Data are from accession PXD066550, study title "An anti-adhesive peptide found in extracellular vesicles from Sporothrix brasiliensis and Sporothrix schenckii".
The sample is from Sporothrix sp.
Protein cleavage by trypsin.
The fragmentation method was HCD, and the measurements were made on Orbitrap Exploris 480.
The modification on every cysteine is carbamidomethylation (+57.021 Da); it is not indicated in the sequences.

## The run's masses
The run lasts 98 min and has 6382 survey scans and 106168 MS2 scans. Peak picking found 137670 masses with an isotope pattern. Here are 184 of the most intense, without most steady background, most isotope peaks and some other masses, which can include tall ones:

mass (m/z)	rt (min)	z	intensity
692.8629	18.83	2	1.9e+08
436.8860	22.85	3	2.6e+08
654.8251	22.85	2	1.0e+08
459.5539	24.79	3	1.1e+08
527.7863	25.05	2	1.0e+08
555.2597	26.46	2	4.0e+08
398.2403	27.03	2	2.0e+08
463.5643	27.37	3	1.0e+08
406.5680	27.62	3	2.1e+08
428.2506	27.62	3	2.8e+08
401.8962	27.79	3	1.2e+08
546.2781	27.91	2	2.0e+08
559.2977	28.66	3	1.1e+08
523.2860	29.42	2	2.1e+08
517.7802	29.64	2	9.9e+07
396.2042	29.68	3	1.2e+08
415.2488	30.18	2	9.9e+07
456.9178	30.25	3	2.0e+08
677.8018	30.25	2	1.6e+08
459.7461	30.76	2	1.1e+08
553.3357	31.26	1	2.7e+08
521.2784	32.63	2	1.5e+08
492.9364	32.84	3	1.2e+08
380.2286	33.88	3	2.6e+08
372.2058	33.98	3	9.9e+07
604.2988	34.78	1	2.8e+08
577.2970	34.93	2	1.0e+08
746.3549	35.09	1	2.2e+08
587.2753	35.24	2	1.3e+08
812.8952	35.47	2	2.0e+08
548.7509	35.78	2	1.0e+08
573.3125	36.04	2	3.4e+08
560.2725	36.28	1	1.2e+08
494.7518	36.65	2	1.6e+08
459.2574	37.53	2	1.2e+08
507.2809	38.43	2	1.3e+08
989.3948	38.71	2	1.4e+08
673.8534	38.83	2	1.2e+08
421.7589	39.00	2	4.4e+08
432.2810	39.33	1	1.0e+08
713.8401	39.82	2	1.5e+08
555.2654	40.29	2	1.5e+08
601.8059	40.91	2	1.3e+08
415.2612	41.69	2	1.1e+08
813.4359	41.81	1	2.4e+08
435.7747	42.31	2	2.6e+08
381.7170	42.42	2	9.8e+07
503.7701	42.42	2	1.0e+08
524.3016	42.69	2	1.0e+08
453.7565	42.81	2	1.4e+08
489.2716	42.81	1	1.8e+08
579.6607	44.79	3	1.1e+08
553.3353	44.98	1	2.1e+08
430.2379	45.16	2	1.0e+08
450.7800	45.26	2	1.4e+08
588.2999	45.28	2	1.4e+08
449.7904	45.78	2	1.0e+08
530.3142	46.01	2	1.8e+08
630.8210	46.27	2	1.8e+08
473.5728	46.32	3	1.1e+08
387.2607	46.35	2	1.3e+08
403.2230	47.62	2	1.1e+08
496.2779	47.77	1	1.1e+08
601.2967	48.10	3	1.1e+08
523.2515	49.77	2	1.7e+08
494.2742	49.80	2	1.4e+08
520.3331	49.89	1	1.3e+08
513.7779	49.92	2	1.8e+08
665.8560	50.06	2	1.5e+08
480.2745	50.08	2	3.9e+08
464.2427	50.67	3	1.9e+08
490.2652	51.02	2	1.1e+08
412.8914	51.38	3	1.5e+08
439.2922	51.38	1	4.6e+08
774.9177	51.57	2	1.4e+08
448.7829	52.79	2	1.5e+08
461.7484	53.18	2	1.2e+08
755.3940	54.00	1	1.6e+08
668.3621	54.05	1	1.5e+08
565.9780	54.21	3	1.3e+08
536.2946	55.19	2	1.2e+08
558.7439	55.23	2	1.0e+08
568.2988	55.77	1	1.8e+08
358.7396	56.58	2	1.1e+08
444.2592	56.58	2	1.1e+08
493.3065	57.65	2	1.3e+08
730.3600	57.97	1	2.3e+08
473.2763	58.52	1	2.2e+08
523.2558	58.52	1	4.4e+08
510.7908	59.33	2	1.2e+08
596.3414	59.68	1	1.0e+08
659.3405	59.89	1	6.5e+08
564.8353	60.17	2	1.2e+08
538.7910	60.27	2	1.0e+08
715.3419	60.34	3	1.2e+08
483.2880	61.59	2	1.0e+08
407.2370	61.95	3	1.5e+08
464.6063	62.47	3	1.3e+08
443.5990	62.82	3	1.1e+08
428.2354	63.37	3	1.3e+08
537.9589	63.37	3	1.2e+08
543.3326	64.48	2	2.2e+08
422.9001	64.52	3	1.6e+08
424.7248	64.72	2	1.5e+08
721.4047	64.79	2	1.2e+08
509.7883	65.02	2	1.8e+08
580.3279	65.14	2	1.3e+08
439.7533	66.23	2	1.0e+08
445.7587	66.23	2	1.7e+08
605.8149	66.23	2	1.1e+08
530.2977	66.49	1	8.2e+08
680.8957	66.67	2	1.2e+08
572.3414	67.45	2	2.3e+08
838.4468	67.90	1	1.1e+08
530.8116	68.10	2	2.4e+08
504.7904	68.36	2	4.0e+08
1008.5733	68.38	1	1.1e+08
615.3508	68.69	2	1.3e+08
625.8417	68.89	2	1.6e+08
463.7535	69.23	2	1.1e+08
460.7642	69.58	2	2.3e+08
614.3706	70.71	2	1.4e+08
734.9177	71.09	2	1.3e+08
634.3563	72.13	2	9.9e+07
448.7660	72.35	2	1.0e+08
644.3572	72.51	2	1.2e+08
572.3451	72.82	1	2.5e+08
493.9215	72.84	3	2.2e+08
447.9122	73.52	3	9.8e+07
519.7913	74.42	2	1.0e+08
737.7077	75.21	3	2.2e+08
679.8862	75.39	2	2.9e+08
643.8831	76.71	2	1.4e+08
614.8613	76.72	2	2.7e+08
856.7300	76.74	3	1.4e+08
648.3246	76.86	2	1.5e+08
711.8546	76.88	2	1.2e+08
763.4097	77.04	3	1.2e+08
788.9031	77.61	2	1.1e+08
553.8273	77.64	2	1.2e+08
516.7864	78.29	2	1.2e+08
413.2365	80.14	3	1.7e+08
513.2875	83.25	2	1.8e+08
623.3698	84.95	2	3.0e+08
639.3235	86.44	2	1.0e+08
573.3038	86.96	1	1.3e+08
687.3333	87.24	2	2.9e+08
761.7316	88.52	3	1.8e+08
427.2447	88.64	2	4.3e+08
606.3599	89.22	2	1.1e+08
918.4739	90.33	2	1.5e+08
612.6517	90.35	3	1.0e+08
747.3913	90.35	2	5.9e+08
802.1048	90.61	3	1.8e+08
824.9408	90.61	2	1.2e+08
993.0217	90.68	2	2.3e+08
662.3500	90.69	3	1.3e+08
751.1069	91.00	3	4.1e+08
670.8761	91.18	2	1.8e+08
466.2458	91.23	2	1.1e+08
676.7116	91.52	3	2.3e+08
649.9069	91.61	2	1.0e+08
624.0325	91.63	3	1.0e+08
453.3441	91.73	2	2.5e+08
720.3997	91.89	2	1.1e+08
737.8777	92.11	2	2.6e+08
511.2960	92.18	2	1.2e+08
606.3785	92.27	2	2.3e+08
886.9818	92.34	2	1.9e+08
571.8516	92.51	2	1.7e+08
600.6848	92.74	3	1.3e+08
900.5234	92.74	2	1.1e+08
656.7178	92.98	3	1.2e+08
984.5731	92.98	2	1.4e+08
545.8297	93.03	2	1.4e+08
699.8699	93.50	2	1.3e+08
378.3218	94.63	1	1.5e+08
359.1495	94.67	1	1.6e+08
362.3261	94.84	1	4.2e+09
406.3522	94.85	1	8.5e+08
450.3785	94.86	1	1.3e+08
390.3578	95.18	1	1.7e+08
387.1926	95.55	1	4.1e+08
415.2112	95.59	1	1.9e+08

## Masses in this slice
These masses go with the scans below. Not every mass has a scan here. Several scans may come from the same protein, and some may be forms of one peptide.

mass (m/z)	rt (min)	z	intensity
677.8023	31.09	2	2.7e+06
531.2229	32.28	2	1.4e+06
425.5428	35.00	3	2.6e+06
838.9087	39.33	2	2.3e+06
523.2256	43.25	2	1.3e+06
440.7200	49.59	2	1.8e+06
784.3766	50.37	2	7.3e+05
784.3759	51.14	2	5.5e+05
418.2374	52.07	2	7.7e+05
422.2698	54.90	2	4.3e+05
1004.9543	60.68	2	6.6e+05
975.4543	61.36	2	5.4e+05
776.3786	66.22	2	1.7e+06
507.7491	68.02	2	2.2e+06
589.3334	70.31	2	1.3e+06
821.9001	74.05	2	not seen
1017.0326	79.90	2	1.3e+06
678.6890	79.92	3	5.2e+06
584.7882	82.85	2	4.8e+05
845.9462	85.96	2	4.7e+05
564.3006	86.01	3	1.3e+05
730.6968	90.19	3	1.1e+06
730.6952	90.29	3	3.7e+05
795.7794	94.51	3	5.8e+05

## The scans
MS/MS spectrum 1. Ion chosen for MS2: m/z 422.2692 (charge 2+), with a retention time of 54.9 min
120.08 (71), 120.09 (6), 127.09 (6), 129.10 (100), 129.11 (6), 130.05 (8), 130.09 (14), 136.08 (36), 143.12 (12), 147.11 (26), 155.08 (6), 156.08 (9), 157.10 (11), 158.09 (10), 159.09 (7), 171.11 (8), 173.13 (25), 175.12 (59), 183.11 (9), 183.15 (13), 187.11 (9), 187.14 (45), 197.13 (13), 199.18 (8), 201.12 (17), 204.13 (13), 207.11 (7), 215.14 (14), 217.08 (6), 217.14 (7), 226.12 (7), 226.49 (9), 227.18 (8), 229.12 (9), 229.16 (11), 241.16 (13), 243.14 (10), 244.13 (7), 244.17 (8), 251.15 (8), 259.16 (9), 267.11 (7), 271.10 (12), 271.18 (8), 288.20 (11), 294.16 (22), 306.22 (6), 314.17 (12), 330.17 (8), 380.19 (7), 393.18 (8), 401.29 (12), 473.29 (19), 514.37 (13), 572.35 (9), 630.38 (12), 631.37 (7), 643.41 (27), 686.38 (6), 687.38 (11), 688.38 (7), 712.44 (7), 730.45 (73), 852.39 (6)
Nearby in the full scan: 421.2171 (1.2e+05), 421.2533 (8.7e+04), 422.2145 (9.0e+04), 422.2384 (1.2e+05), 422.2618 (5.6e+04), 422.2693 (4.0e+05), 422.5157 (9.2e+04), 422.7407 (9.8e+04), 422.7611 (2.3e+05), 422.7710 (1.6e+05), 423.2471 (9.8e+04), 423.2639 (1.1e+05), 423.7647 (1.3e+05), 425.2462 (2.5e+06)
Ions assigned:
y(3)	401.29
y(4)	514.37
y(5)	643.41
y(6)	730.45
b(2)	201.12
b(3)	330.17
b(6)	712.44
y(2)-H2O	227.18
b(2)-H2O	183.11
a(2)	173.13
imm R	129.11
Top hit: LSEIRLL (very weak, 30%); or LSELRIL (very weak, 30%); or LSELRLL (very weak, 30%)
Source protein: Uncharacterized protein (SEUCBS140593_003599, A0ABP0BGH8, Sporothrix eucalyptigena)

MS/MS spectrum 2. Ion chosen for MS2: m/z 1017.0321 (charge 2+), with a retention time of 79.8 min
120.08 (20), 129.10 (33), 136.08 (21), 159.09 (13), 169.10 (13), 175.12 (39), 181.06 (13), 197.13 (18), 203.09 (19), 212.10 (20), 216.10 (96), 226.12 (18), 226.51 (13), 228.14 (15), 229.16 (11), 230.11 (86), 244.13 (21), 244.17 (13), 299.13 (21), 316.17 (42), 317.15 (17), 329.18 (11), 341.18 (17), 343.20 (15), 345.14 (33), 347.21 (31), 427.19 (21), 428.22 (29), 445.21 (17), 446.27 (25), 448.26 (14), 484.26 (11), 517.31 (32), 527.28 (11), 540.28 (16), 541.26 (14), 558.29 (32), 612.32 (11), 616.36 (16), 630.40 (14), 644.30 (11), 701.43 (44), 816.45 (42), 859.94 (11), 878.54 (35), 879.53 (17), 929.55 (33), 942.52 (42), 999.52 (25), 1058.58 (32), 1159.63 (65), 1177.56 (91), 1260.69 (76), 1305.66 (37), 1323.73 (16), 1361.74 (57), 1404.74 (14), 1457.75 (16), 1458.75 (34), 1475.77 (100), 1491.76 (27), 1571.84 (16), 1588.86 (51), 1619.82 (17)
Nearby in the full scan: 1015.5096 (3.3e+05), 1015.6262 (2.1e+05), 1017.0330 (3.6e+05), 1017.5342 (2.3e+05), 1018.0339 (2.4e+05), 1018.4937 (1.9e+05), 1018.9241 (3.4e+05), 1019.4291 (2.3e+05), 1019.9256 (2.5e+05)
Ions assigned:
y(1)	175.12
y(3)	347.21
y(4)	446.27
y(5)	517.31
y(6)	630.40
y(7)	701.43
y(8)	816.45
y(9)	929.55
y(10)	1058.58
y(11)	1159.63
y(12)	1260.69
y(13)	1361.74
y(14)	1475.77
y(15)	1588.86
b(2)	216.10
b(3)	317.15
b(4)	445.21
b(5)	558.29
y(14)-H2O	1457.75
y(14)-NH3	1458.75
y(15)-NH3	1571.84
b(3)-H2O	299.13
b(4)-H2O	427.19
b(5)-H2O	540.28
b(5)-NH3	541.26
int. QT-H2O	212.10
int. LN	228.14
int. QT	230.11
int. LNT	329.18
int. TQL	343.20
Top hit: SQTQLNTTTELDALAVTAR (very strong, 99%)
Source protein: Flavin carrier protein 3 (FLC3_1, A0ABP0ASJ0, Sporothrix eucalyptigena)

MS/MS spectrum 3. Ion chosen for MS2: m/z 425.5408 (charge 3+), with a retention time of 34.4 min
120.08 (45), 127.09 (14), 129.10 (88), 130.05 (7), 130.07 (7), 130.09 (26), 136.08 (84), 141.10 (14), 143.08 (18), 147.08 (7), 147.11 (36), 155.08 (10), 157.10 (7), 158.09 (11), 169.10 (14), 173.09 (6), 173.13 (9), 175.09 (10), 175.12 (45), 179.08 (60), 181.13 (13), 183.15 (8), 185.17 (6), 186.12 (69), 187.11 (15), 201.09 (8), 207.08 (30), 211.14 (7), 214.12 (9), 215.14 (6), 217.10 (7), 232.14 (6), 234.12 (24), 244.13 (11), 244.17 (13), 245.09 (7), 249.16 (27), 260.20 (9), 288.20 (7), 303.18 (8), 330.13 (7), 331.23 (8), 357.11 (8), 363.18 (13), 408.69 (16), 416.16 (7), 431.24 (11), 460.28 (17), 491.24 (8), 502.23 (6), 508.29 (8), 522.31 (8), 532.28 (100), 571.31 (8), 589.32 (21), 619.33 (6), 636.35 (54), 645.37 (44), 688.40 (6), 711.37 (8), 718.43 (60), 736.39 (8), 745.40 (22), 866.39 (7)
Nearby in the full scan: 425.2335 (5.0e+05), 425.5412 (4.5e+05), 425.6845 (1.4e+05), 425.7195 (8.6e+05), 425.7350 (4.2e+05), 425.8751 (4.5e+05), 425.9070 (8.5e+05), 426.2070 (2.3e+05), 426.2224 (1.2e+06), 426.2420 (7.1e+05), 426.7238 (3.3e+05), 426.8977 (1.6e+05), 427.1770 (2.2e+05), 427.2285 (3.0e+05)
Ions assigned:
y(1)	175.12
y(2)	232.14
y(3)	363.18
y(5)	491.24
y(8)	866.39
y(9)++	502.23
y(1)-NH3	158.09
a(2)	173.13
a(3)	244.17
imm F	120.08
Top hit: LSAHNFNGAMGR (moderate, 80%)
Source protein: 3-oxoacid CoA-transferase (SEUCBS140593_003085, A0ABP0BC67, Sporothrix eucalyptigena), if the peptide is right

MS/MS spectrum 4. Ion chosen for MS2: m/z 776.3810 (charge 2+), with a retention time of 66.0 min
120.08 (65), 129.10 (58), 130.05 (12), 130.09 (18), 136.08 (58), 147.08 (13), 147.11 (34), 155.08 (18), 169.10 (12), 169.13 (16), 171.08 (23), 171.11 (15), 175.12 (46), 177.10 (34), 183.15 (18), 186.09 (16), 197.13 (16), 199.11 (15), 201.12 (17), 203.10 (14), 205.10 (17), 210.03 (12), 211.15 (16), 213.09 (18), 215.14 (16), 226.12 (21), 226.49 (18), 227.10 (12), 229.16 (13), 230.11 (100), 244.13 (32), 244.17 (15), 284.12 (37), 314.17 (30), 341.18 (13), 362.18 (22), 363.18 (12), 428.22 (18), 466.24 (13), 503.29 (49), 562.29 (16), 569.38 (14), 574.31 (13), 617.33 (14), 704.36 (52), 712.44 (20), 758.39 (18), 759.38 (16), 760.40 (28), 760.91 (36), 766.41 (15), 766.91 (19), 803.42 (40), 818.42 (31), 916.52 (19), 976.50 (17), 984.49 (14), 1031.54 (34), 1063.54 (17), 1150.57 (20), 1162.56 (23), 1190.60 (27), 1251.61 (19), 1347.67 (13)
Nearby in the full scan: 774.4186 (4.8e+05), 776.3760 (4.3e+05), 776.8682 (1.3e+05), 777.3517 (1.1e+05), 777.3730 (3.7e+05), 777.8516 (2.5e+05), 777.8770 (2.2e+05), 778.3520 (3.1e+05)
Ions assigned:
y(1)	147.11
y(5)	503.29
y(6)	617.33
y(7)	704.36
y(8)	803.42
y(9)	916.52
y(10)	1031.54
y(11)	1162.56
y(14)	1347.67
b(2)	205.10
y(1)-H2O	129.10
y(1)-NH3	130.09
a(2)	177.10
int. GGA	186.09
imm F	120.08
Top hit: GFGGAMDLVSNPSATK (very strong, 99%)
Source protein: 3-oxoacid CoA-transferase (SEUCBS140593_003085, A0ABP0BC67, Sporothrix eucalyptigena)

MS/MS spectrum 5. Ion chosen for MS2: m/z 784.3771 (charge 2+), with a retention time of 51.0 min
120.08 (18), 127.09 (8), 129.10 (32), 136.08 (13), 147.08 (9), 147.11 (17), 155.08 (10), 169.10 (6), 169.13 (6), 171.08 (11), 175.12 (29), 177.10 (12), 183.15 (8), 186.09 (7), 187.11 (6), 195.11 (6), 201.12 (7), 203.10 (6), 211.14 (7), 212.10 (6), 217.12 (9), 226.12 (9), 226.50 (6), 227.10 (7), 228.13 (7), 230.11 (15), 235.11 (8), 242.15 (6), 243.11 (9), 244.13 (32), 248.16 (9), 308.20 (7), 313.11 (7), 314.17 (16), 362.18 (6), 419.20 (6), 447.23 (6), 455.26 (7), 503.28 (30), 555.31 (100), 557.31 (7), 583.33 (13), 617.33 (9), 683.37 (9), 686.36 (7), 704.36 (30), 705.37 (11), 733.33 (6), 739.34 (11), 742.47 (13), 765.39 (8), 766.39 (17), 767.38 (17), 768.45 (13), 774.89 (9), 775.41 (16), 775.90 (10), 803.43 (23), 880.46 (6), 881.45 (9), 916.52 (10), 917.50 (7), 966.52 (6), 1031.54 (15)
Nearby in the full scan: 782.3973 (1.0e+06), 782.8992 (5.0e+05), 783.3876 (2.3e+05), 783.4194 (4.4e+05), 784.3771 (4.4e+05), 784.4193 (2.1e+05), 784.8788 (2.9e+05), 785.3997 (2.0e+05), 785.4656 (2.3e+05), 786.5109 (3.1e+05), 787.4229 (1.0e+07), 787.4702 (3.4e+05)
Relative to scan 4, the neutral mass is about 15.99 Da heavier. Recurring here: that scan's y(1), y(5), y(6), y(7), y(8), y(9) and y(10).
Ions assigned:
y(1)	147.11
y(2)	248.16
y(5)	503.28
y(6)	617.33
y(7)	704.36
y(8)	803.43
y(9)	916.52
y(10)	1031.54
y(1)-H2O	129.10
a(2)	177.10
int. GGA	186.09
imm F	120.08
Top hit: GFGGAM[Oxidation]DLVSNPSATK (very strong, 99%)
Source protein: 3-oxoacid CoA-transferase (SEUCBS140593_003085, A0ABP0BC67, Sporothrix eucalyptigena)

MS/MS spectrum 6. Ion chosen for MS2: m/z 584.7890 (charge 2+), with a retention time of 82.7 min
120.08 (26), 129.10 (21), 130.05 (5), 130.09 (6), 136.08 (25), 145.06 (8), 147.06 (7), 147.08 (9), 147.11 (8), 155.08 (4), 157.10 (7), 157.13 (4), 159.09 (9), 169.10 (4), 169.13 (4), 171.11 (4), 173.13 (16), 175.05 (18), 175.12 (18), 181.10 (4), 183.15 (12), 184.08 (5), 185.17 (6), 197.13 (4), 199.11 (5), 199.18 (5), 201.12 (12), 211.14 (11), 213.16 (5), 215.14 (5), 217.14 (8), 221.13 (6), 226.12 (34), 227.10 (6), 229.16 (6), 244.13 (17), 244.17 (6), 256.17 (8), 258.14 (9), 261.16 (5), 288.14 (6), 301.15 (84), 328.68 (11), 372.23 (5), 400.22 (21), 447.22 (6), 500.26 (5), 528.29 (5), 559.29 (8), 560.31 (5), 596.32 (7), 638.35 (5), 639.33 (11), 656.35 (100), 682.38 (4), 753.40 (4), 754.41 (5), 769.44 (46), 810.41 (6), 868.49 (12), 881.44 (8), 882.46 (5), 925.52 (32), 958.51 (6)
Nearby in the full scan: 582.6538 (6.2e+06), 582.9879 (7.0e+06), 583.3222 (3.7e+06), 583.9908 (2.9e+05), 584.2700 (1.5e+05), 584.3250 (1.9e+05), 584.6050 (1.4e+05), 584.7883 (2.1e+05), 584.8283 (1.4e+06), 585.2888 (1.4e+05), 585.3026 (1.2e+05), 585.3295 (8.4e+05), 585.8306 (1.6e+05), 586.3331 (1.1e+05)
Ions assigned:
y(1)	147.11
y(2)	261.16
y(4)	447.22
y(5)	560.31
y(7)	810.41
y(8)	881.44
b(1)	175.05
b(2)	288.14
y(1)-H2O	129.10
y(1)-NH3	130.09
y(2)-NH3	244.13
a(1)	147.06
imm Y	136.08
Top hit: [Carbamyl]-MIASYIGENK (moderate, 75%)
Source protein: 3-oxoacid CoA-transferase (SEUCBS140593_003085, A0ABP0BC67, Sporothrix eucalyptigena), if the peptide is right

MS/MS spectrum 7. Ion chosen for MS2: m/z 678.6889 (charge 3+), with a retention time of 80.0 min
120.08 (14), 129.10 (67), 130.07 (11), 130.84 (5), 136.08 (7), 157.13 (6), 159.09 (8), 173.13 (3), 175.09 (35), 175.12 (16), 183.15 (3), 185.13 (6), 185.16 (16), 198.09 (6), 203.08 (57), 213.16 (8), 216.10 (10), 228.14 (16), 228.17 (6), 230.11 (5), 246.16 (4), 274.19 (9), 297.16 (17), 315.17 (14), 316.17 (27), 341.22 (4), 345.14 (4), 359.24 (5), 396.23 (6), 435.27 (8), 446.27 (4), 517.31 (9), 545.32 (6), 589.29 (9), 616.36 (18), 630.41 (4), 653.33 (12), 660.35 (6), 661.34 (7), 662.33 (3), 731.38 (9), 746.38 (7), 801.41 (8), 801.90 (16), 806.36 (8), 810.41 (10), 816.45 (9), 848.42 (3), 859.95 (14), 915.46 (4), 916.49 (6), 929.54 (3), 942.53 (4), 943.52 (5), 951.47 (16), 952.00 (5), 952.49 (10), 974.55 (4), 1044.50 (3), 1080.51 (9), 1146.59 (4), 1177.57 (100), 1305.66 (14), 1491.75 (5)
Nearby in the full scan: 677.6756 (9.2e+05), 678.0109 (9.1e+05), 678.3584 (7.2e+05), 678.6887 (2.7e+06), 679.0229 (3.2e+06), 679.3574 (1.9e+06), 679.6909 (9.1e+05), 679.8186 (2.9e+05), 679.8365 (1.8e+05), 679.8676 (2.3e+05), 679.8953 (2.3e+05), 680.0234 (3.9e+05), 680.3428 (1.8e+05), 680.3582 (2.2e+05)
Ions assigned:
y(1)	175.12
y(2)	246.16
y(4)	446.27
y(5)	517.31
y(8)	816.45
y(9)	929.54
b(2)	216.10
b(2)-H2O	198.09
Top hit: SQTQLNTTTELDALAVTAR isolated at M+1 (moderate, 70%)
Source protein: Flavin carrier protein 3 (FLC3_1, A0ABP0ASJ0, Sporothrix eucalyptigena), if the peptide is right

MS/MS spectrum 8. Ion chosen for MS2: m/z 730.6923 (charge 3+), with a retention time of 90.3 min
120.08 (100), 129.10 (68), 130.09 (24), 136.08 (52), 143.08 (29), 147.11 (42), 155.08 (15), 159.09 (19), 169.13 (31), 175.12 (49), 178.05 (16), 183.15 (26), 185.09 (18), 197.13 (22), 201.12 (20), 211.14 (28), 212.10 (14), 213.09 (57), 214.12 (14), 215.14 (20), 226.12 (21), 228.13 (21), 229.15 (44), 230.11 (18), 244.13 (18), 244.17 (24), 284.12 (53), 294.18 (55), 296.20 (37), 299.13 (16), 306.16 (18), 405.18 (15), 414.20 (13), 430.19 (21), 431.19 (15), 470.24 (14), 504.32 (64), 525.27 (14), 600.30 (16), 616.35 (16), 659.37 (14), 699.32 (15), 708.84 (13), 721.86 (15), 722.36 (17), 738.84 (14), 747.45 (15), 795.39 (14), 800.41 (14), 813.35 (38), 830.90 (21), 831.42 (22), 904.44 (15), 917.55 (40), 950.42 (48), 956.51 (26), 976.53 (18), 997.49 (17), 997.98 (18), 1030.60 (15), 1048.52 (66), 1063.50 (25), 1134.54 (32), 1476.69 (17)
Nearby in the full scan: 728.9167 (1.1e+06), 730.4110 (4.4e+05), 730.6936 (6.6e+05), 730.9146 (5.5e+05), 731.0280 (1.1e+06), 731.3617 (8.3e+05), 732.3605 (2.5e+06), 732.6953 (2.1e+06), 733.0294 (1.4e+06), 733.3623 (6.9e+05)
Ions assigned:
y(1)	175.12
y(2)	306.16
y(5)	699.32
y(6)	813.35
y(7)	950.42
y(8)	1063.50
y(9)	1134.54
y(12)	1476.69
y(12)++	738.84
y(13)++	795.39
y(14)++	830.90
y(15)++	904.44
y(17)++	997.49
b(2)	197.13
a(2)	169.13
int. PDA	284.12
int. DAFA	405.18
int. AIND	414.20
int. PDAF	431.19
imm F	120.08
imm Y	136.08
Top hit: VPDAFAINDLALHNYTEMR (very strong, 99%)
Source protein: Kynurenine 3-monooxygenase (BNA4, A0ABP0CH07, Sporothrix eucalyptigena)

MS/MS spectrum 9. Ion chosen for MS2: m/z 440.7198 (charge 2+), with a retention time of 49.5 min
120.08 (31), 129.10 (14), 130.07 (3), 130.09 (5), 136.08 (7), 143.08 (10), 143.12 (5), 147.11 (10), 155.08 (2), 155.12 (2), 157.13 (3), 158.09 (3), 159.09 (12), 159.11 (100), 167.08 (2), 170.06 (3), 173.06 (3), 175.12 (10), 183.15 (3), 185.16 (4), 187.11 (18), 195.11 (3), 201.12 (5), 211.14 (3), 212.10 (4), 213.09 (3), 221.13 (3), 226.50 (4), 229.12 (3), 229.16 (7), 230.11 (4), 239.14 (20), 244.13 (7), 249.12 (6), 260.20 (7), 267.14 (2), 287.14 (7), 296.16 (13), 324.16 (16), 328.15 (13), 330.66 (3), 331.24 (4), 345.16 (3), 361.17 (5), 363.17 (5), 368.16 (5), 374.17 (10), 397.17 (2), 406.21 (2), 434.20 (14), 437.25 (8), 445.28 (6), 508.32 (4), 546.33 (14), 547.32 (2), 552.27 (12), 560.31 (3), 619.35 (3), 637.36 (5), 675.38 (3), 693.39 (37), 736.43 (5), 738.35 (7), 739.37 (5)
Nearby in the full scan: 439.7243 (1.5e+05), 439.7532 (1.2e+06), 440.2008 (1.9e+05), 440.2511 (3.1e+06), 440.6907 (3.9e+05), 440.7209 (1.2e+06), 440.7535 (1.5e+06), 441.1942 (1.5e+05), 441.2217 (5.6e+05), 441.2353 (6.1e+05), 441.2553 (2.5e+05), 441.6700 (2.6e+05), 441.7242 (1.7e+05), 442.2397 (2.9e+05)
Ions assigned:
y(1)	175.12
y(3)	437.25
y(4)	552.27
y(5)	738.35
b(2)	143.08
y(1)-NH3	158.09
y(5)-NH3++	361.17
imm Y	136.08
imm W	159.09
Top hit: AAWDYVR (weak, 60%)
Source protein: Methylglyoxal reductase (NADPH-dependent) gre2 (GRE2, A0ABP0D2N3, Sporothrix epigloea), if the peptide is right

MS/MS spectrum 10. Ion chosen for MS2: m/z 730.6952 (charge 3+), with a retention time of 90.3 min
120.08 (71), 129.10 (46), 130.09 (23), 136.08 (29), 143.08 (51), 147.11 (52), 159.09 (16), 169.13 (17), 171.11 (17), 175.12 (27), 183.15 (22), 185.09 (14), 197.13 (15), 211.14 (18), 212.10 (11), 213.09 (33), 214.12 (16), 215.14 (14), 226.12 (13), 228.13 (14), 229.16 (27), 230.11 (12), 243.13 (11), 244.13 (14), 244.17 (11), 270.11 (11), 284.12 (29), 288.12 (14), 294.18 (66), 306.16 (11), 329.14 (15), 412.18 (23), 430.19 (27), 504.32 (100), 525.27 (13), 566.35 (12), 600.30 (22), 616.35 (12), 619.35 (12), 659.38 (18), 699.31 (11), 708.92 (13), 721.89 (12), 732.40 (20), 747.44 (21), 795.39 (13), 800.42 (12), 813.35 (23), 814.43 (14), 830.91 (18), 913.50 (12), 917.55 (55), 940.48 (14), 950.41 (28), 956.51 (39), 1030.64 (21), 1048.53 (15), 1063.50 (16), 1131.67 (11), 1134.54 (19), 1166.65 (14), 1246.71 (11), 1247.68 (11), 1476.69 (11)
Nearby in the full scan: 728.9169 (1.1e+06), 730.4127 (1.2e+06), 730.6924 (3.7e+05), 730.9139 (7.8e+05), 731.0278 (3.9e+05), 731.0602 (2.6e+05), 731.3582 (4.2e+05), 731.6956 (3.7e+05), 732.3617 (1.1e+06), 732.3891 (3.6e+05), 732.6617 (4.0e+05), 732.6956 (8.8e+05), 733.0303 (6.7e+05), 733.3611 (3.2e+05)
The same precursor as scan 8 and at about the same time. Shared peaks include scan 8's y(5), y(6), y(7), y(8), y(9), y(12), y(13)++ and y(14)++.
Ions assigned:
y(1)	175.12
y(2)	306.16
y(5)	699.31
y(6)	813.35
y(7)	950.41
y(8)	1063.50
y(9)	1134.54
y(12)	1476.69
y(13)++	795.39
y(14)++	830.91
b(2)	197.13
a(2)	169.13
int. PDA	284.12
imm F	120.08
imm Y	136.08
Top hit: VPDAFAINDLALHNYTEMR (very strong, 99%)
Source protein: Kynurenine 3-monooxygenase (BNA4, A0ABP0CH07, Sporothrix eucalyptigena)

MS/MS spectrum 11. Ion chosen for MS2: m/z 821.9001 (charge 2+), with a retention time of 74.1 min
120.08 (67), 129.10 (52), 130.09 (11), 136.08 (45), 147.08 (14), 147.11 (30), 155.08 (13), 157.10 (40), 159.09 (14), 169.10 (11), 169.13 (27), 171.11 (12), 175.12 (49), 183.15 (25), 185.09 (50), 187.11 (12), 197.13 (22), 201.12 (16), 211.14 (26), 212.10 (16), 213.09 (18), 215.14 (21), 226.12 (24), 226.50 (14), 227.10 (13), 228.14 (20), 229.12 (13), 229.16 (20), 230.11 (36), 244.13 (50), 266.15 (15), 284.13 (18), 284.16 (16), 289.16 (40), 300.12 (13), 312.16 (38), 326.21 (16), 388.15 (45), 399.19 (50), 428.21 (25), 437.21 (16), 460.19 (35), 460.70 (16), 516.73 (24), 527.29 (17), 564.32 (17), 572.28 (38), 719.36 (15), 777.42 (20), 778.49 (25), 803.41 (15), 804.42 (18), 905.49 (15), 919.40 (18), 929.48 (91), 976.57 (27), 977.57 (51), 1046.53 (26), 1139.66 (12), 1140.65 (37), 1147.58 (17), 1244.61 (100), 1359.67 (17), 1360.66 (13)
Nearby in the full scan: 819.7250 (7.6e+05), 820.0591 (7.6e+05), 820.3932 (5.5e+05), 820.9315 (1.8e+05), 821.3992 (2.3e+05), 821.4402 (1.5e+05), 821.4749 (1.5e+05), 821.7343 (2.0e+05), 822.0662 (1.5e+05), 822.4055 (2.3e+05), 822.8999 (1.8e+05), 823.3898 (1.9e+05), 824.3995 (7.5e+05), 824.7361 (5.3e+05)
Ions assigned:
y(1)	175.12
y(2)	289.16
y(5)	572.28
y(8)	929.48
y(11)	1244.61
b(2)	185.09
b(3)	284.16
b(4)	399.19
b(3)-H2O	266.15
a(2)	157.10
int. PAD	284.13
int. DPS	300.12
int. PVD	312.16
imm F	120.08
Top hit: SPVDPSMPLFPADNR (very strong, 99%)
Source protein: Flavin carrier protein 3 (FLC3_1, A0ABP0ASJ0, Sporothrix eucalyptigena)

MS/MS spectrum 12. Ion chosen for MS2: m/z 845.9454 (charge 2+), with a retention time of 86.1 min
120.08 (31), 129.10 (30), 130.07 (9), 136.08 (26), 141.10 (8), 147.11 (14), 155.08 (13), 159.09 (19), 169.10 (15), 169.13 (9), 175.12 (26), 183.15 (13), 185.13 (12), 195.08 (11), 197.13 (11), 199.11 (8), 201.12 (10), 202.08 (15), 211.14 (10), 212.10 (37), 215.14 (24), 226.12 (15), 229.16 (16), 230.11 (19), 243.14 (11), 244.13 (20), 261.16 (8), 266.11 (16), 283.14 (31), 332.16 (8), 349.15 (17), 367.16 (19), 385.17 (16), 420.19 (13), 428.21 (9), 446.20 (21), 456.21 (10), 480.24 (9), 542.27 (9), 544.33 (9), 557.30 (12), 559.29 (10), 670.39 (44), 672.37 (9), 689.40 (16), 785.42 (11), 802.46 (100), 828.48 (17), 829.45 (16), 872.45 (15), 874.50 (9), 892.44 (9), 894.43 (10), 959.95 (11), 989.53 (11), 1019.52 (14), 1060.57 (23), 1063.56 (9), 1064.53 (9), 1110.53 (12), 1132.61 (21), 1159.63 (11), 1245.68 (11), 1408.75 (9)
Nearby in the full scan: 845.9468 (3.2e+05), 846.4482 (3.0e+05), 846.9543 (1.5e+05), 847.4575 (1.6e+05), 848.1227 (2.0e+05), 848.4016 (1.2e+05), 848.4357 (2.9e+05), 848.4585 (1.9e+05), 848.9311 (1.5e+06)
Ions assigned:
y(1)	147.11
y(2)	261.16
y(6)	670.39
y(7)	785.42
y(8)	872.45
y(9)	1019.52
y(10)	1132.61
y(11)	1245.68
y(12)	1408.75
b(2)	212.10
b(3)	283.14
b(4)	446.20
b(5)	559.29
b(6)	672.37
y(1)-H2O	129.10
y(2)-NH3	244.13
y(8)-NH3++	428.21
b(2)-NH3	195.08
b(3)-NH3	266.11
b(5)-NH3	542.27
int. PAY	332.16
imm F	120.08
imm Y	136.08
Top hit: NPAYILFSDPQALNK (very strong, 99%)
Source protein: Flavin carrier protein 3 (FLC3_1, A0ABP0ASJ0, Sporothrix eucalyptigena)

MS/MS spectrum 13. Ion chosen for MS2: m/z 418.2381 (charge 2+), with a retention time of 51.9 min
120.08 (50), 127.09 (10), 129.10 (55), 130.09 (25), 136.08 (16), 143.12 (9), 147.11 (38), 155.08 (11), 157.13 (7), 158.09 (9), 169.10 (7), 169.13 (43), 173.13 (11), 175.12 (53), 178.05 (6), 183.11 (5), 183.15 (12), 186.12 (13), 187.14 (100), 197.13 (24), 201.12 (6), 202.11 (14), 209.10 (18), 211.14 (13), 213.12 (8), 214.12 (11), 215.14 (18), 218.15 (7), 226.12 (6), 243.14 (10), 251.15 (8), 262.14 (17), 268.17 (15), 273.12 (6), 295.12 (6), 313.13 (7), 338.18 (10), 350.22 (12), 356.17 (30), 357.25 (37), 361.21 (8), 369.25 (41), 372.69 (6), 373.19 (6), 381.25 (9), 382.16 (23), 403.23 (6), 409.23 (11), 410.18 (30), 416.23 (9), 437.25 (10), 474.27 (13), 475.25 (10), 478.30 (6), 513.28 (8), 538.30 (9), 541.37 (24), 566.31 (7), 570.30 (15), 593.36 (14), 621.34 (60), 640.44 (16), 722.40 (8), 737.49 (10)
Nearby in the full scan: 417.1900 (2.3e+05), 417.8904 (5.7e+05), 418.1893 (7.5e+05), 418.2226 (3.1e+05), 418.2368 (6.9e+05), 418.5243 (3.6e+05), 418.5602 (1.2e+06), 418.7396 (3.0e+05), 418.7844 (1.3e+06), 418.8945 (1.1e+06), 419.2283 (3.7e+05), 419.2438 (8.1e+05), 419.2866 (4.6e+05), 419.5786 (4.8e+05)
Ions assigned:
y(1)	175.12
y(3)	403.23
y(4)	474.27
y(5)	621.34
b(2)	215.14
y(1)-NH3	158.09
y(2)-NH3	273.12
b(2)-H2O	197.13
a(2)	187.14
parent-H2O++	409.23
imm F	120.08
Top hit: TIFAIDR (weak, 50%)
Source protein: Kynurenine 3-monooxygenase (BNA4, A0ABP0CH07, Sporothrix eucalyptigena), if the peptide is right

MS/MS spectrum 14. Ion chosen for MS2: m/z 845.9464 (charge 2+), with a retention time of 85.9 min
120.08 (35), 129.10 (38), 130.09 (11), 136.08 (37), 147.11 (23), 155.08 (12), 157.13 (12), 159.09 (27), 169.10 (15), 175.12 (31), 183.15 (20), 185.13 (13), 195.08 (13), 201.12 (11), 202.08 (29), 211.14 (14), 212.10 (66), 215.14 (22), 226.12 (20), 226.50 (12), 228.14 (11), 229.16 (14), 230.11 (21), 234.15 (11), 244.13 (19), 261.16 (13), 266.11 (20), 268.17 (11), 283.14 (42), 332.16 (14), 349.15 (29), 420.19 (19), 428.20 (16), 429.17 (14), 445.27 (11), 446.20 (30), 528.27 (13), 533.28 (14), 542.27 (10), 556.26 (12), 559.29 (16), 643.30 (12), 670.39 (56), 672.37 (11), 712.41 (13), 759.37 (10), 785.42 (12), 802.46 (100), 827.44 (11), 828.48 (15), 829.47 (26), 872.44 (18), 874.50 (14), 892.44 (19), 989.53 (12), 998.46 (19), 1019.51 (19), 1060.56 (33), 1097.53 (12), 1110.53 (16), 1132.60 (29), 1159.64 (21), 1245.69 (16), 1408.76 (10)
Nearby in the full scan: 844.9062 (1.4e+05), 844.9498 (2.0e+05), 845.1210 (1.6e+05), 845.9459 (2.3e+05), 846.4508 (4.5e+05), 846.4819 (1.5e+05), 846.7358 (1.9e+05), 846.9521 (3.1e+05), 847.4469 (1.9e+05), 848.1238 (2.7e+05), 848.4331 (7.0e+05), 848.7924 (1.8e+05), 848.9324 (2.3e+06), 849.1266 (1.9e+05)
The same precursor as scan 12 and at about the same time. Shared peaks include scan 12's y(2), y(6), y(7), y(8), y(9), y(10), y(11) and y(12).
Ions assigned:
y(1)	147.11
y(2)	261.16
y(4)	445.27
y(6)	670.39
y(7)	785.42
y(8)	872.44
y(9)	1019.51
y(10)	1132.60
y(11)	1245.69
y(12)	1408.76
b(2)	212.10
b(3)	283.14
b(4)	446.20
b(5)	559.29
b(6)	672.37
y(1)-H2O	129.10
y(1)-NH3	130.09
y(2)-NH3	244.13
b(2)-NH3	195.08
b(3)-NH3	266.11
b(4)-H2O	428.20
b(4)-NH3	429.17
b(5)-NH3	542.27
int. AL-CO	157.13
int. PA	169.10
int. AL	185.13
int. PQ	226.12
int. LN	228.14
int. PAY	332.16
imm F	120.08
imm Y	136.08
Top hit: NPAYILFSDPQALNK (very strong, 99%)
Source protein: Flavin carrier protein 3 (FLC3_1, A0ABP0ASJ0, Sporothrix eucalyptigena)

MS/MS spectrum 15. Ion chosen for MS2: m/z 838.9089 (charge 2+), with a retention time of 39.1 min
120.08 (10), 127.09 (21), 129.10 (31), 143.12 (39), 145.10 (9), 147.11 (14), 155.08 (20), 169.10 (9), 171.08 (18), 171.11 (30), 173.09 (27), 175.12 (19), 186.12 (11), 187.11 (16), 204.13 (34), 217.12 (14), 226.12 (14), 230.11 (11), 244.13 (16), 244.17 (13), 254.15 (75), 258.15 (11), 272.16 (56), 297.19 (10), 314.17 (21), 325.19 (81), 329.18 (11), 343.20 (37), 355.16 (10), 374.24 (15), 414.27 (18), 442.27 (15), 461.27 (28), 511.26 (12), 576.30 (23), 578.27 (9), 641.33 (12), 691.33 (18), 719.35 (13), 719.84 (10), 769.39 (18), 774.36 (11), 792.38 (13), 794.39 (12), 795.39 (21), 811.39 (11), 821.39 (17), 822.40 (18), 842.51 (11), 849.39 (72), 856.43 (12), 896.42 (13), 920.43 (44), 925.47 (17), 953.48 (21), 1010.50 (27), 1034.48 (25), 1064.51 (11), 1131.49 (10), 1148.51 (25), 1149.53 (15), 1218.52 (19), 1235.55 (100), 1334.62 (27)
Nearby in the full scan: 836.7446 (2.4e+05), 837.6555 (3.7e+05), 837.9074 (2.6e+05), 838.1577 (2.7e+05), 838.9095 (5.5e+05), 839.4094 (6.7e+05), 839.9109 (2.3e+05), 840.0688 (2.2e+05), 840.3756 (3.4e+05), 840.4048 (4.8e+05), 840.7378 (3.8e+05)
Ions assigned:
y(1)	147.11
y(2)	204.13
y(4)	374.24
y(5)	461.27
y(6)	576.30
y(7)	691.33
y(8)	792.38
y(9)	849.39
y(10)	920.43
y(11)	1034.48
y(12)	1148.51
y(13)	1235.55
y(14)	1334.62
b(2)	171.11
b(3)	272.16
b(4)	343.20
b(5)	442.27
y(1)-H2O	129.10
y(2)-H2O	186.12
y(2)-NH3	187.11
y(8)-H2O	774.36
y(12)-NH3	1131.49
y(13)-NH3	1218.52
b(3)-H2O	254.15
b(4)-H2O	325.19
b(9)-NH3	811.39
a(2)	143.12
a(3)	244.17
int. TA-CO	145.10
int. TA-H2O	155.08
int. TA	173.09
int. AGT	230.11
int. AVS	258.15
Top hit: GLTAVSNNAGTDN[Deamidated]SGLGK (very strong, 99%)
Source protein: 3-oxoacid CoA-transferase (SEUCBS140593_003085, A0ABP0BC67, Sporothrix eucalyptigena)

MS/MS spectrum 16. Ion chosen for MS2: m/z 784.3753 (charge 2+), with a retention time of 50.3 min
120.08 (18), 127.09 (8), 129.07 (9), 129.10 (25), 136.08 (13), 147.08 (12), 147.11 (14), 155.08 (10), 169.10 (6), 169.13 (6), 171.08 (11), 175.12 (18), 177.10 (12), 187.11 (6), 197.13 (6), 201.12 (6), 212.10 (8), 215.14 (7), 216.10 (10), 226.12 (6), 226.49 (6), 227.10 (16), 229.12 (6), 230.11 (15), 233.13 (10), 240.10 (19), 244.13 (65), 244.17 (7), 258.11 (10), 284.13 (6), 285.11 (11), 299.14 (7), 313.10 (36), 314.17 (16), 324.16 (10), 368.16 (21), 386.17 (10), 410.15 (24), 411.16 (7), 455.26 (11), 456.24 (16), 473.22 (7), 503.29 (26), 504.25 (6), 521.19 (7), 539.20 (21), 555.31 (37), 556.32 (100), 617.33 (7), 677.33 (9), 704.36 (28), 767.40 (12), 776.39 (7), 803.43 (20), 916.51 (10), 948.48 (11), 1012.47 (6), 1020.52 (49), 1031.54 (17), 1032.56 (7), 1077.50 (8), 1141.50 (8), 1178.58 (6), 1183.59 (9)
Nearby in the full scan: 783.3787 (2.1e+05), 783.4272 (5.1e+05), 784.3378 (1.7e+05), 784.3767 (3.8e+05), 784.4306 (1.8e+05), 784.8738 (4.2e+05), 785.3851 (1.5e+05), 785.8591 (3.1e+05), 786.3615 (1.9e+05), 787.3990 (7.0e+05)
Same precursor as scan 5. Recurring here: scan 5's y(1), y(5), y(6), y(7), y(8), y(9) and y(10).
Ions assigned:
y(1)	147.11
y(5)	503.29
y(6)	617.33
y(7)	704.36
y(8)	803.43
y(9)	916.51
y(10)	1031.54
y(11)	1178.58
y(1)-H2O	129.10
a(2)	177.10
imm F	120.08
Top hit: GFGGAM[Oxidation]DLVSNPSATK (very strong, 99%)
Source protein: 3-oxoacid CoA-transferase (SEUCBS140593_003085, A0ABP0BC67, Sporothrix eucalyptigena)

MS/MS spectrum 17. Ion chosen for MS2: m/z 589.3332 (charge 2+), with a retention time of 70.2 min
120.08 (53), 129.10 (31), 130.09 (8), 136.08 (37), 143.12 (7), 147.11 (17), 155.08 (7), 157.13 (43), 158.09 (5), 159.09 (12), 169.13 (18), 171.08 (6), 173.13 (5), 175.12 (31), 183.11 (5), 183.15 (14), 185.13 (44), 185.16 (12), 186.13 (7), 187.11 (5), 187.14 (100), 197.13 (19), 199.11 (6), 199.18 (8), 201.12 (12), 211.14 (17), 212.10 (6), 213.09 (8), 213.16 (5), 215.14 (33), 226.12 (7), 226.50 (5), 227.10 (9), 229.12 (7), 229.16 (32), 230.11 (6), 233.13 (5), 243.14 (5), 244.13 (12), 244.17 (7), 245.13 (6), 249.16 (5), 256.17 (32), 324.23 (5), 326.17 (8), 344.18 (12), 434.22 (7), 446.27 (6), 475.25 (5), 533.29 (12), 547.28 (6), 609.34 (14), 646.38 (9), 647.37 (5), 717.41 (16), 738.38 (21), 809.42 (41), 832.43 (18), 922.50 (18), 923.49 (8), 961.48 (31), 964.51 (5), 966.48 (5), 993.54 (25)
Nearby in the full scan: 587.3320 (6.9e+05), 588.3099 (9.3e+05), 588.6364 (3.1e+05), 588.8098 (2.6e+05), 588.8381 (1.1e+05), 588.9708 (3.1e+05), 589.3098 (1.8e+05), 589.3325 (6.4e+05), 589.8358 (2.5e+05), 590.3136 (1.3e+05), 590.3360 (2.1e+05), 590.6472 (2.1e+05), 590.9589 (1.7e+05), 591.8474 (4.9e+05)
Ions assigned:
y(1)	175.12
y(4)	446.27
y(5)	609.34
y(6)	738.38
y(7)	809.42
y(8)	922.50
y(9)	993.54
b(2)	185.13
b(3)	256.17
y(1)-NH3	158.09
a(2)	157.13
imm Y	136.08
Top hit: ALALAEYSALR (very strong, 99%)
Source protein: Kynurenine 3-monooxygenase (BNA4, A0ABP0CH07, Sporothrix eucalyptigena)

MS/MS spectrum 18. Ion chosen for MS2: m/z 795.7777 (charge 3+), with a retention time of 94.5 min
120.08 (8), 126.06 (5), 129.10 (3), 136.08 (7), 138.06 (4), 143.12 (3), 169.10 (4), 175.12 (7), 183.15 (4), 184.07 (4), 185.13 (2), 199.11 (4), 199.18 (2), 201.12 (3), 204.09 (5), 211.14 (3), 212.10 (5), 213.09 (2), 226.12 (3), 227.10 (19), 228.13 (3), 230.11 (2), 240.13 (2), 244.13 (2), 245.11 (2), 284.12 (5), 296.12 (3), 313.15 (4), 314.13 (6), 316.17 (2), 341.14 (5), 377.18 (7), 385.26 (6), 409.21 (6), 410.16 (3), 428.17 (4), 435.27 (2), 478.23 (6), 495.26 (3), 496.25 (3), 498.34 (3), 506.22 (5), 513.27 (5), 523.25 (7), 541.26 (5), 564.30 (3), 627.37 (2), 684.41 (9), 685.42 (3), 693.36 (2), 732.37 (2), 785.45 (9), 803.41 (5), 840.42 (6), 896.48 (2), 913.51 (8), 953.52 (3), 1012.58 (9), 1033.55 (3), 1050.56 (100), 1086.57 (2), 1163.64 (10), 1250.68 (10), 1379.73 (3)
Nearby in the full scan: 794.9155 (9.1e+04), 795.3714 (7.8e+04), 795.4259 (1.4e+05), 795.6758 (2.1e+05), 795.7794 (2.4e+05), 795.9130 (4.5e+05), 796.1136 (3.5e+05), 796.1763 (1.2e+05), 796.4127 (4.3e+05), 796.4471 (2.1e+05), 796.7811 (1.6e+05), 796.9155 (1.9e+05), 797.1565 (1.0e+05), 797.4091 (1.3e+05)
Ions assigned:
y(1)	175.12
y(3)	385.26
y(4)	498.34
y(6)	684.41
y(7)	785.45
y(8)	913.51
y(9)	1012.58
y(8)-NH3	896.48
a(2)	143.12
int. PA	169.10
int. IP-CO	183.15
int. AL	185.13
int. TP	199.11
int. LS	201.12
int. IP	211.14
int. QT-H2O	212.10
int. VQ	228.13
int. QT	230.11
int. PAA	240.13
int. PAF	316.17
imm F	120.08
Top hit: GIPAFFTPAALSTVVQTGELPLR (strong, 90%)
Source protein: 3-oxoacid CoA-transferase (SEUCBS140593_003085, A0ABP0BC67, Sporothrix eucalyptigena)

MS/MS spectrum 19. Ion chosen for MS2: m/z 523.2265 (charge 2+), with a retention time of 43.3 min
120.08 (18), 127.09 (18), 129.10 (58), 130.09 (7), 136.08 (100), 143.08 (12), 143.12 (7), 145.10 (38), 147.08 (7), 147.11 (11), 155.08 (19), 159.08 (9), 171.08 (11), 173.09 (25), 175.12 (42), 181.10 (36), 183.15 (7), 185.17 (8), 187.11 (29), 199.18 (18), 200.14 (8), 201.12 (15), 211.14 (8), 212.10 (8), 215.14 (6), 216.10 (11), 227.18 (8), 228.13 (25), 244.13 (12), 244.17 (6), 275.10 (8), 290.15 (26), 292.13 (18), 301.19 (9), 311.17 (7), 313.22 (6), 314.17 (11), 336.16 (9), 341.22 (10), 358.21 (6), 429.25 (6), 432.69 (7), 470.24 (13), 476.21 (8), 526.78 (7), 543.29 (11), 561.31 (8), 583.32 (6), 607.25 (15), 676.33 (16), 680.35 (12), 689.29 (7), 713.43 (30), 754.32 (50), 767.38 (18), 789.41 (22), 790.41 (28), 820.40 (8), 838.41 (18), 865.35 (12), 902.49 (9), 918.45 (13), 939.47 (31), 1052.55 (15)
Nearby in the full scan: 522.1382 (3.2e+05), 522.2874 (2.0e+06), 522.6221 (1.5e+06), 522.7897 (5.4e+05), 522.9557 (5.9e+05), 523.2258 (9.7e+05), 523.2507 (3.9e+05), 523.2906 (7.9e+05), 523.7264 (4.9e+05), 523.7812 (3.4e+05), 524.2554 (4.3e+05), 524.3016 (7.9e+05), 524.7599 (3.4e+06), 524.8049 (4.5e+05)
Ions assigned:
y(1)	175.12
y(2)	290.15
y(4)	476.21
y(5)	607.25
y(6)	754.32
b(2)	292.13
y(7)-NH3	865.35
y(7)-H2O++	432.69
b(2)-NH3	275.10
imm F	120.08
imm Y	136.08
Top hit: YQFMADDR (very strong, 99%)
Source protein: Flavin carrier protein 3 (FLC3_1, A0ABP0ASJ0, Sporothrix eucalyptigena)

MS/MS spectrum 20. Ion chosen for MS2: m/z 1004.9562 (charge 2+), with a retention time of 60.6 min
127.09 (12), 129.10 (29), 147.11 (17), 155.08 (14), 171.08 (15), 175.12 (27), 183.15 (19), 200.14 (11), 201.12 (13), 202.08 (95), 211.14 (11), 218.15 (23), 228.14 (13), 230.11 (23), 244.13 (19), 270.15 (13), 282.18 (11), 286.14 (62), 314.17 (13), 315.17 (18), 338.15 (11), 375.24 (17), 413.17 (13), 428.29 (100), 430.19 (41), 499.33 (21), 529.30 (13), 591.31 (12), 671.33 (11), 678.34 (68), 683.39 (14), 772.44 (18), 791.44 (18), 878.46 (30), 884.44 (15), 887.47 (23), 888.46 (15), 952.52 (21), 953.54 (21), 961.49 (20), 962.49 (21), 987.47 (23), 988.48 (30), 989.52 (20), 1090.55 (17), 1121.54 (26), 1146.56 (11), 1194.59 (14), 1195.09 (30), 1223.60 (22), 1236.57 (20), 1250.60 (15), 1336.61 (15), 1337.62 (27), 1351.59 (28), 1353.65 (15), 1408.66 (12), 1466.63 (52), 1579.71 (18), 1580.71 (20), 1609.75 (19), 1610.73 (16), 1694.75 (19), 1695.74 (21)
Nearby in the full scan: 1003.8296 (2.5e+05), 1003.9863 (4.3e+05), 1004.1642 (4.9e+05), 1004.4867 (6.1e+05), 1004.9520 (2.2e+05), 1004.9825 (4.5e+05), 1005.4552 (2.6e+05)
Ions assigned:
y(1)	175.12
y(3)	375.24
y(5)	591.31
y(6)	678.34
y(8)	878.46
y(10)	1121.54
y(11)	1236.57
y(12)	1351.59
y(13)	1466.63
y(14)	1579.71
y(15)	1694.75
b(2)	202.08
b(3)	315.17
b(4)	430.19
b(4)-NH3	413.17
y(14) 13C	1580.71
Top hit: SNLDLDDDNESISSESLR (very strong, 99%)
Source protein: Flavin carrier protein 3 (FLC3_1, A0ABP0ASJ0, Sporothrix eucalyptigena)

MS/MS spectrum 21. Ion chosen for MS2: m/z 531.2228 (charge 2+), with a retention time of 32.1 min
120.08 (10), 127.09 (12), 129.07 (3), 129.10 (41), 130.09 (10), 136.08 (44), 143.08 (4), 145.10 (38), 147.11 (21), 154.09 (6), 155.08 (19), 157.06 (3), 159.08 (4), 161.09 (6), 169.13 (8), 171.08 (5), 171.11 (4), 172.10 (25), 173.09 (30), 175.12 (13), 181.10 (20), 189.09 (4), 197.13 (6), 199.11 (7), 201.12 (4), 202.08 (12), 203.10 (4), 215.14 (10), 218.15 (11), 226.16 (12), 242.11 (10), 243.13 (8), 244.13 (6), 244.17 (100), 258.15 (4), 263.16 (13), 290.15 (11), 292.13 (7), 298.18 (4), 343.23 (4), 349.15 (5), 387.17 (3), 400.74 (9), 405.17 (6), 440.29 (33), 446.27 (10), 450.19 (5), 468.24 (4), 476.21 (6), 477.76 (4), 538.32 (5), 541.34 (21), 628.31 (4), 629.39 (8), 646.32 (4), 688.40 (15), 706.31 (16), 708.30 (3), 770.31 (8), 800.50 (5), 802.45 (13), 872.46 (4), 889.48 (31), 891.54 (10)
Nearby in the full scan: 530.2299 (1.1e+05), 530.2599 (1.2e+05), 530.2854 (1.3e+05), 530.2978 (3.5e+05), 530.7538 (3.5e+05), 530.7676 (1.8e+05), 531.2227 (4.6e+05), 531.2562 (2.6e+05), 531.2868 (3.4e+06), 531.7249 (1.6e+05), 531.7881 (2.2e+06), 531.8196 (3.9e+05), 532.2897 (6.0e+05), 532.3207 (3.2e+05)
Relative to scan 19, this peptide measures about 15.99 Da heavier. The peaks in common include that scan's b(2), y(1), y(2) and y(4). Moved by the same mass: scan 19's y(6) to 770.31.
Ions assigned:
y(1)	175.12
y(2)	290.15
y(3)	405.17
y(4)	476.21
y(6)	770.31
b(2)	292.13
y(6)-CH4SO	706.31
b(6)-CH4SO	708.30
imm F	120.08
imm Y	136.08
Top hit: YQFM[Oxidation]ADDR (strong, 90%)
Source protein: Flavin carrier protein 3 (FLC3_1, A0ABP0ASJ0, Sporothrix eucalyptigena)

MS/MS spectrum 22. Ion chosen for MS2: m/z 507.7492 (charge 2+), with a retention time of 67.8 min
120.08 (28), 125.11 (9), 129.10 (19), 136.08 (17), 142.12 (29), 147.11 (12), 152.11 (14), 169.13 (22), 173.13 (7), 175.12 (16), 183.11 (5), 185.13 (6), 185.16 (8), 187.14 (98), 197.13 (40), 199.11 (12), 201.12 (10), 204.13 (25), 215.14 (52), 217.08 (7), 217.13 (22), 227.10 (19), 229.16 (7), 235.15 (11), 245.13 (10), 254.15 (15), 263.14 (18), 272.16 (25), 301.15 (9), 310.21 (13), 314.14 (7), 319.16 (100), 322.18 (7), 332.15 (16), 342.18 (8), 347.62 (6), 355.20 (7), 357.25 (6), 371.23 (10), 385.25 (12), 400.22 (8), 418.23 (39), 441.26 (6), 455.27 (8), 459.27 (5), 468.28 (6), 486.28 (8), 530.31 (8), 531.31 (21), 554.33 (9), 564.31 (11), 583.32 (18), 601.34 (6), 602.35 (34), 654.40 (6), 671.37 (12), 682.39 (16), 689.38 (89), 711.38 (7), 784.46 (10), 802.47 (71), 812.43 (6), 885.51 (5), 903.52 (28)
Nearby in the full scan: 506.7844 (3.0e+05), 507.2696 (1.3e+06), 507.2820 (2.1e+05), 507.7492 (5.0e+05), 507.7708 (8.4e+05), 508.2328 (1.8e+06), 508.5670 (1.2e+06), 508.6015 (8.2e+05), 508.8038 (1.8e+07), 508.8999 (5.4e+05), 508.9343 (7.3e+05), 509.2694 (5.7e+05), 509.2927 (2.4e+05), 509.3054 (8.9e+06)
Ions assigned:
y(1)	175.12
y(2)	322.18
y(4)	564.31
y(5)	711.38
y(6)	812.43
imm F	120.08
Top hit: SDTFLEFR (strong, 90%)
Source protein: Flavin carrier protein 3 (FLC3_1, A0ABP0ASJ0, Sporothrix eucalyptigena)

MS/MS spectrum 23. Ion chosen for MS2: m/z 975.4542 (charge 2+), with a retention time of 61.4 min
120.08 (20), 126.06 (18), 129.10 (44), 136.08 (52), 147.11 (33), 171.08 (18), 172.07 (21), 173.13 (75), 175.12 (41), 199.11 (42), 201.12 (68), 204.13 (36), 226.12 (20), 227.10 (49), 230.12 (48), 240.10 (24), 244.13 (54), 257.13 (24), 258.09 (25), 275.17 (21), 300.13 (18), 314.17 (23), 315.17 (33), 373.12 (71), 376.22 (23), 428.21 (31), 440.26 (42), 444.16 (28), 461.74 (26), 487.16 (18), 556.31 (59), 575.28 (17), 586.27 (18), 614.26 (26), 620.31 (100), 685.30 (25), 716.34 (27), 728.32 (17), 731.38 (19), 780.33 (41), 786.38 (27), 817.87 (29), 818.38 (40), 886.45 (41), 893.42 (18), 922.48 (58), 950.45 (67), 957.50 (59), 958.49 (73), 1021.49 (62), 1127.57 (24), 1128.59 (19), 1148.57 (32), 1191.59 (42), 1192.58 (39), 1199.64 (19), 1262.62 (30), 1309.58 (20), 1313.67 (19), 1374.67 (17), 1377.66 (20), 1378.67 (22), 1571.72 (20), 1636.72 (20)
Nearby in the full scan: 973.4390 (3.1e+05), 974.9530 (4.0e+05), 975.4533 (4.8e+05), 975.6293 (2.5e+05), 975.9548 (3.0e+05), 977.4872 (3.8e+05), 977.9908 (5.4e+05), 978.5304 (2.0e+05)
Ions assigned:
y(1)	147.11
y(2)	204.13
y(3)	275.17
y(4)	376.22
y(6)	620.31
y(7)	780.33
y(8)	893.42
y(9)	950.45
y(10)	1021.49
y(12)	1191.59
y(13)	1262.62
y(14)	1377.66
y(16)++	817.87
b(2)	201.12
y(1)-H2O	129.10
y(6)-CH4SO	556.31
y(7)-CH4SO	716.34
y(9)-CH4SO	886.45
a(2)	173.13
int. TAG	230.12
int. DPC	373.12
int. PCDA	444.16
int. PCDAGL	614.26
y(16)++ 13C	818.38
y(14) 13C	1378.67
Top hit: TVDPCDAGLAGLCPM[Oxidation]TAGK (strong, 90%)
Source protein: a variant or close relative of Flavin carrier protein 3 (FLC3_1, A0ABP0ASJ0, Sporothrix eucalyptigena)

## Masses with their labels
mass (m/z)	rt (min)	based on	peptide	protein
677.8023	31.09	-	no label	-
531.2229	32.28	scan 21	YQFM[Oxidation]ADDR	Flavin carrier protein 3 (A0ABP0ASJ0)
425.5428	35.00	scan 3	LSAHNFNGAMGR (uncertain)	3-oxoacid CoA-transferase (A0ABP0BC67), if the peptide is right
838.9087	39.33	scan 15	GLTAVSNNAGTDN[Deamidated]SGLGK	3-oxoacid CoA-transferase (A0ABP0BC67)
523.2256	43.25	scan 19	YQFMADDR	Flavin carrier protein 3 (A0ABP0ASJ0)
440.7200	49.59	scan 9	AAWDYVR (uncertain)	GRE2, if the peptide is right
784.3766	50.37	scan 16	GFGGAM[Oxidation]DLVSNPSATK	3-oxoacid CoA-transferase (A0ABP0BC67)
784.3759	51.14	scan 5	GFGGAM[Oxidation]DLVSNPSATK	3-oxoacid CoA-transferase (A0ABP0BC67)
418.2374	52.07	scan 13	TIFAIDR (only a guess)	BNA4, if the peptide is right
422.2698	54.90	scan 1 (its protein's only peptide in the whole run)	LSEIRLL (I or L uncertain)	Uncharacterized protein (A0ABP0BGH8) (rests on one peptide)
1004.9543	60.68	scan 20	SNLDLDDDNESISSESLR	Flavin carrier protein 3 (A0ABP0ASJ0)
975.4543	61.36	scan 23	TVDPCDAGLAGLCPM[Oxidation]TAGK	a variant or close relative of Flavin carrier protein 3 (A0ABP0ASJ0)
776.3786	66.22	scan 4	GFGGAMDLVSNPSATK	3-oxoacid CoA-transferase (A0ABP0BC67)
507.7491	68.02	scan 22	SDTFLEFR	Flavin carrier protein 3 (A0ABP0ASJ0)
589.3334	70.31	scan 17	ALALAEYSALR	BNA4
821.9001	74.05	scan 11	SPVDPSMPLFPADNR	Flavin carrier protein 3 (A0ABP0ASJ0)
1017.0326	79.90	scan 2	SQTQLNTTTELDALAVTAR	Flavin carrier protein 3 (A0ABP0ASJ0)
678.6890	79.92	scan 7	SQTQLNTTTELDALAVTAR isolated at M+1 (uncertain)	Flavin carrier protein 3 (A0ABP0ASJ0), if the peptide is right
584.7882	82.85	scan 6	[Carbamyl]-MIASYIGENK (uncertain)	3-oxoacid CoA-transferase (A0ABP0BC67), if the peptide is right
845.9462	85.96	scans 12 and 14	NPAYILFSDPQALNK	Flavin carrier protein 3 (A0ABP0ASJ0)
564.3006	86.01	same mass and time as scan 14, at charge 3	NPAYILFSDPQALNK	Flavin carrier protein 3 (A0ABP0ASJ0)
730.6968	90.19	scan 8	VPDAFAINDLALHNYTEMR	BNA4
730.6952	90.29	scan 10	VPDAFAINDLALHNYTEMR	BNA4
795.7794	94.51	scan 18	GIPAFFTPAALSTVVQTGELPLR	3-oxoacid CoA-transferase (A0ABP0BC67)

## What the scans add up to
- Scans 2, 11, 12, 14, 19, 20, 21, 22 and 23: 7 peptides of Flavin carrier protein 3 (FLC3_1, A0ABP0ASJ0, Sporothrix eucalyptigena) or of its close relatives. Scan 7 may belong here too.
- Scans 4, 5, 15, 16 and 18: 3 peptides of 3-oxoacid CoA-transferase (SEUCBS140593_003085, A0ABP0BC67, Sporothrix eucalyptigena). These scans cover residues 84-101, 151-173 and 426-441 of its 840 residues. Scans 3 and 6 may belong here too.
- Scans 8, 10 and 17: 2 peptides of Kynurenine 3-monooxygenase (BNA4, A0ABP0CH07, Sporothrix eucalyptigena). These scans cover residues 404-433 of its 538 residues. Scan 13 may belong here too.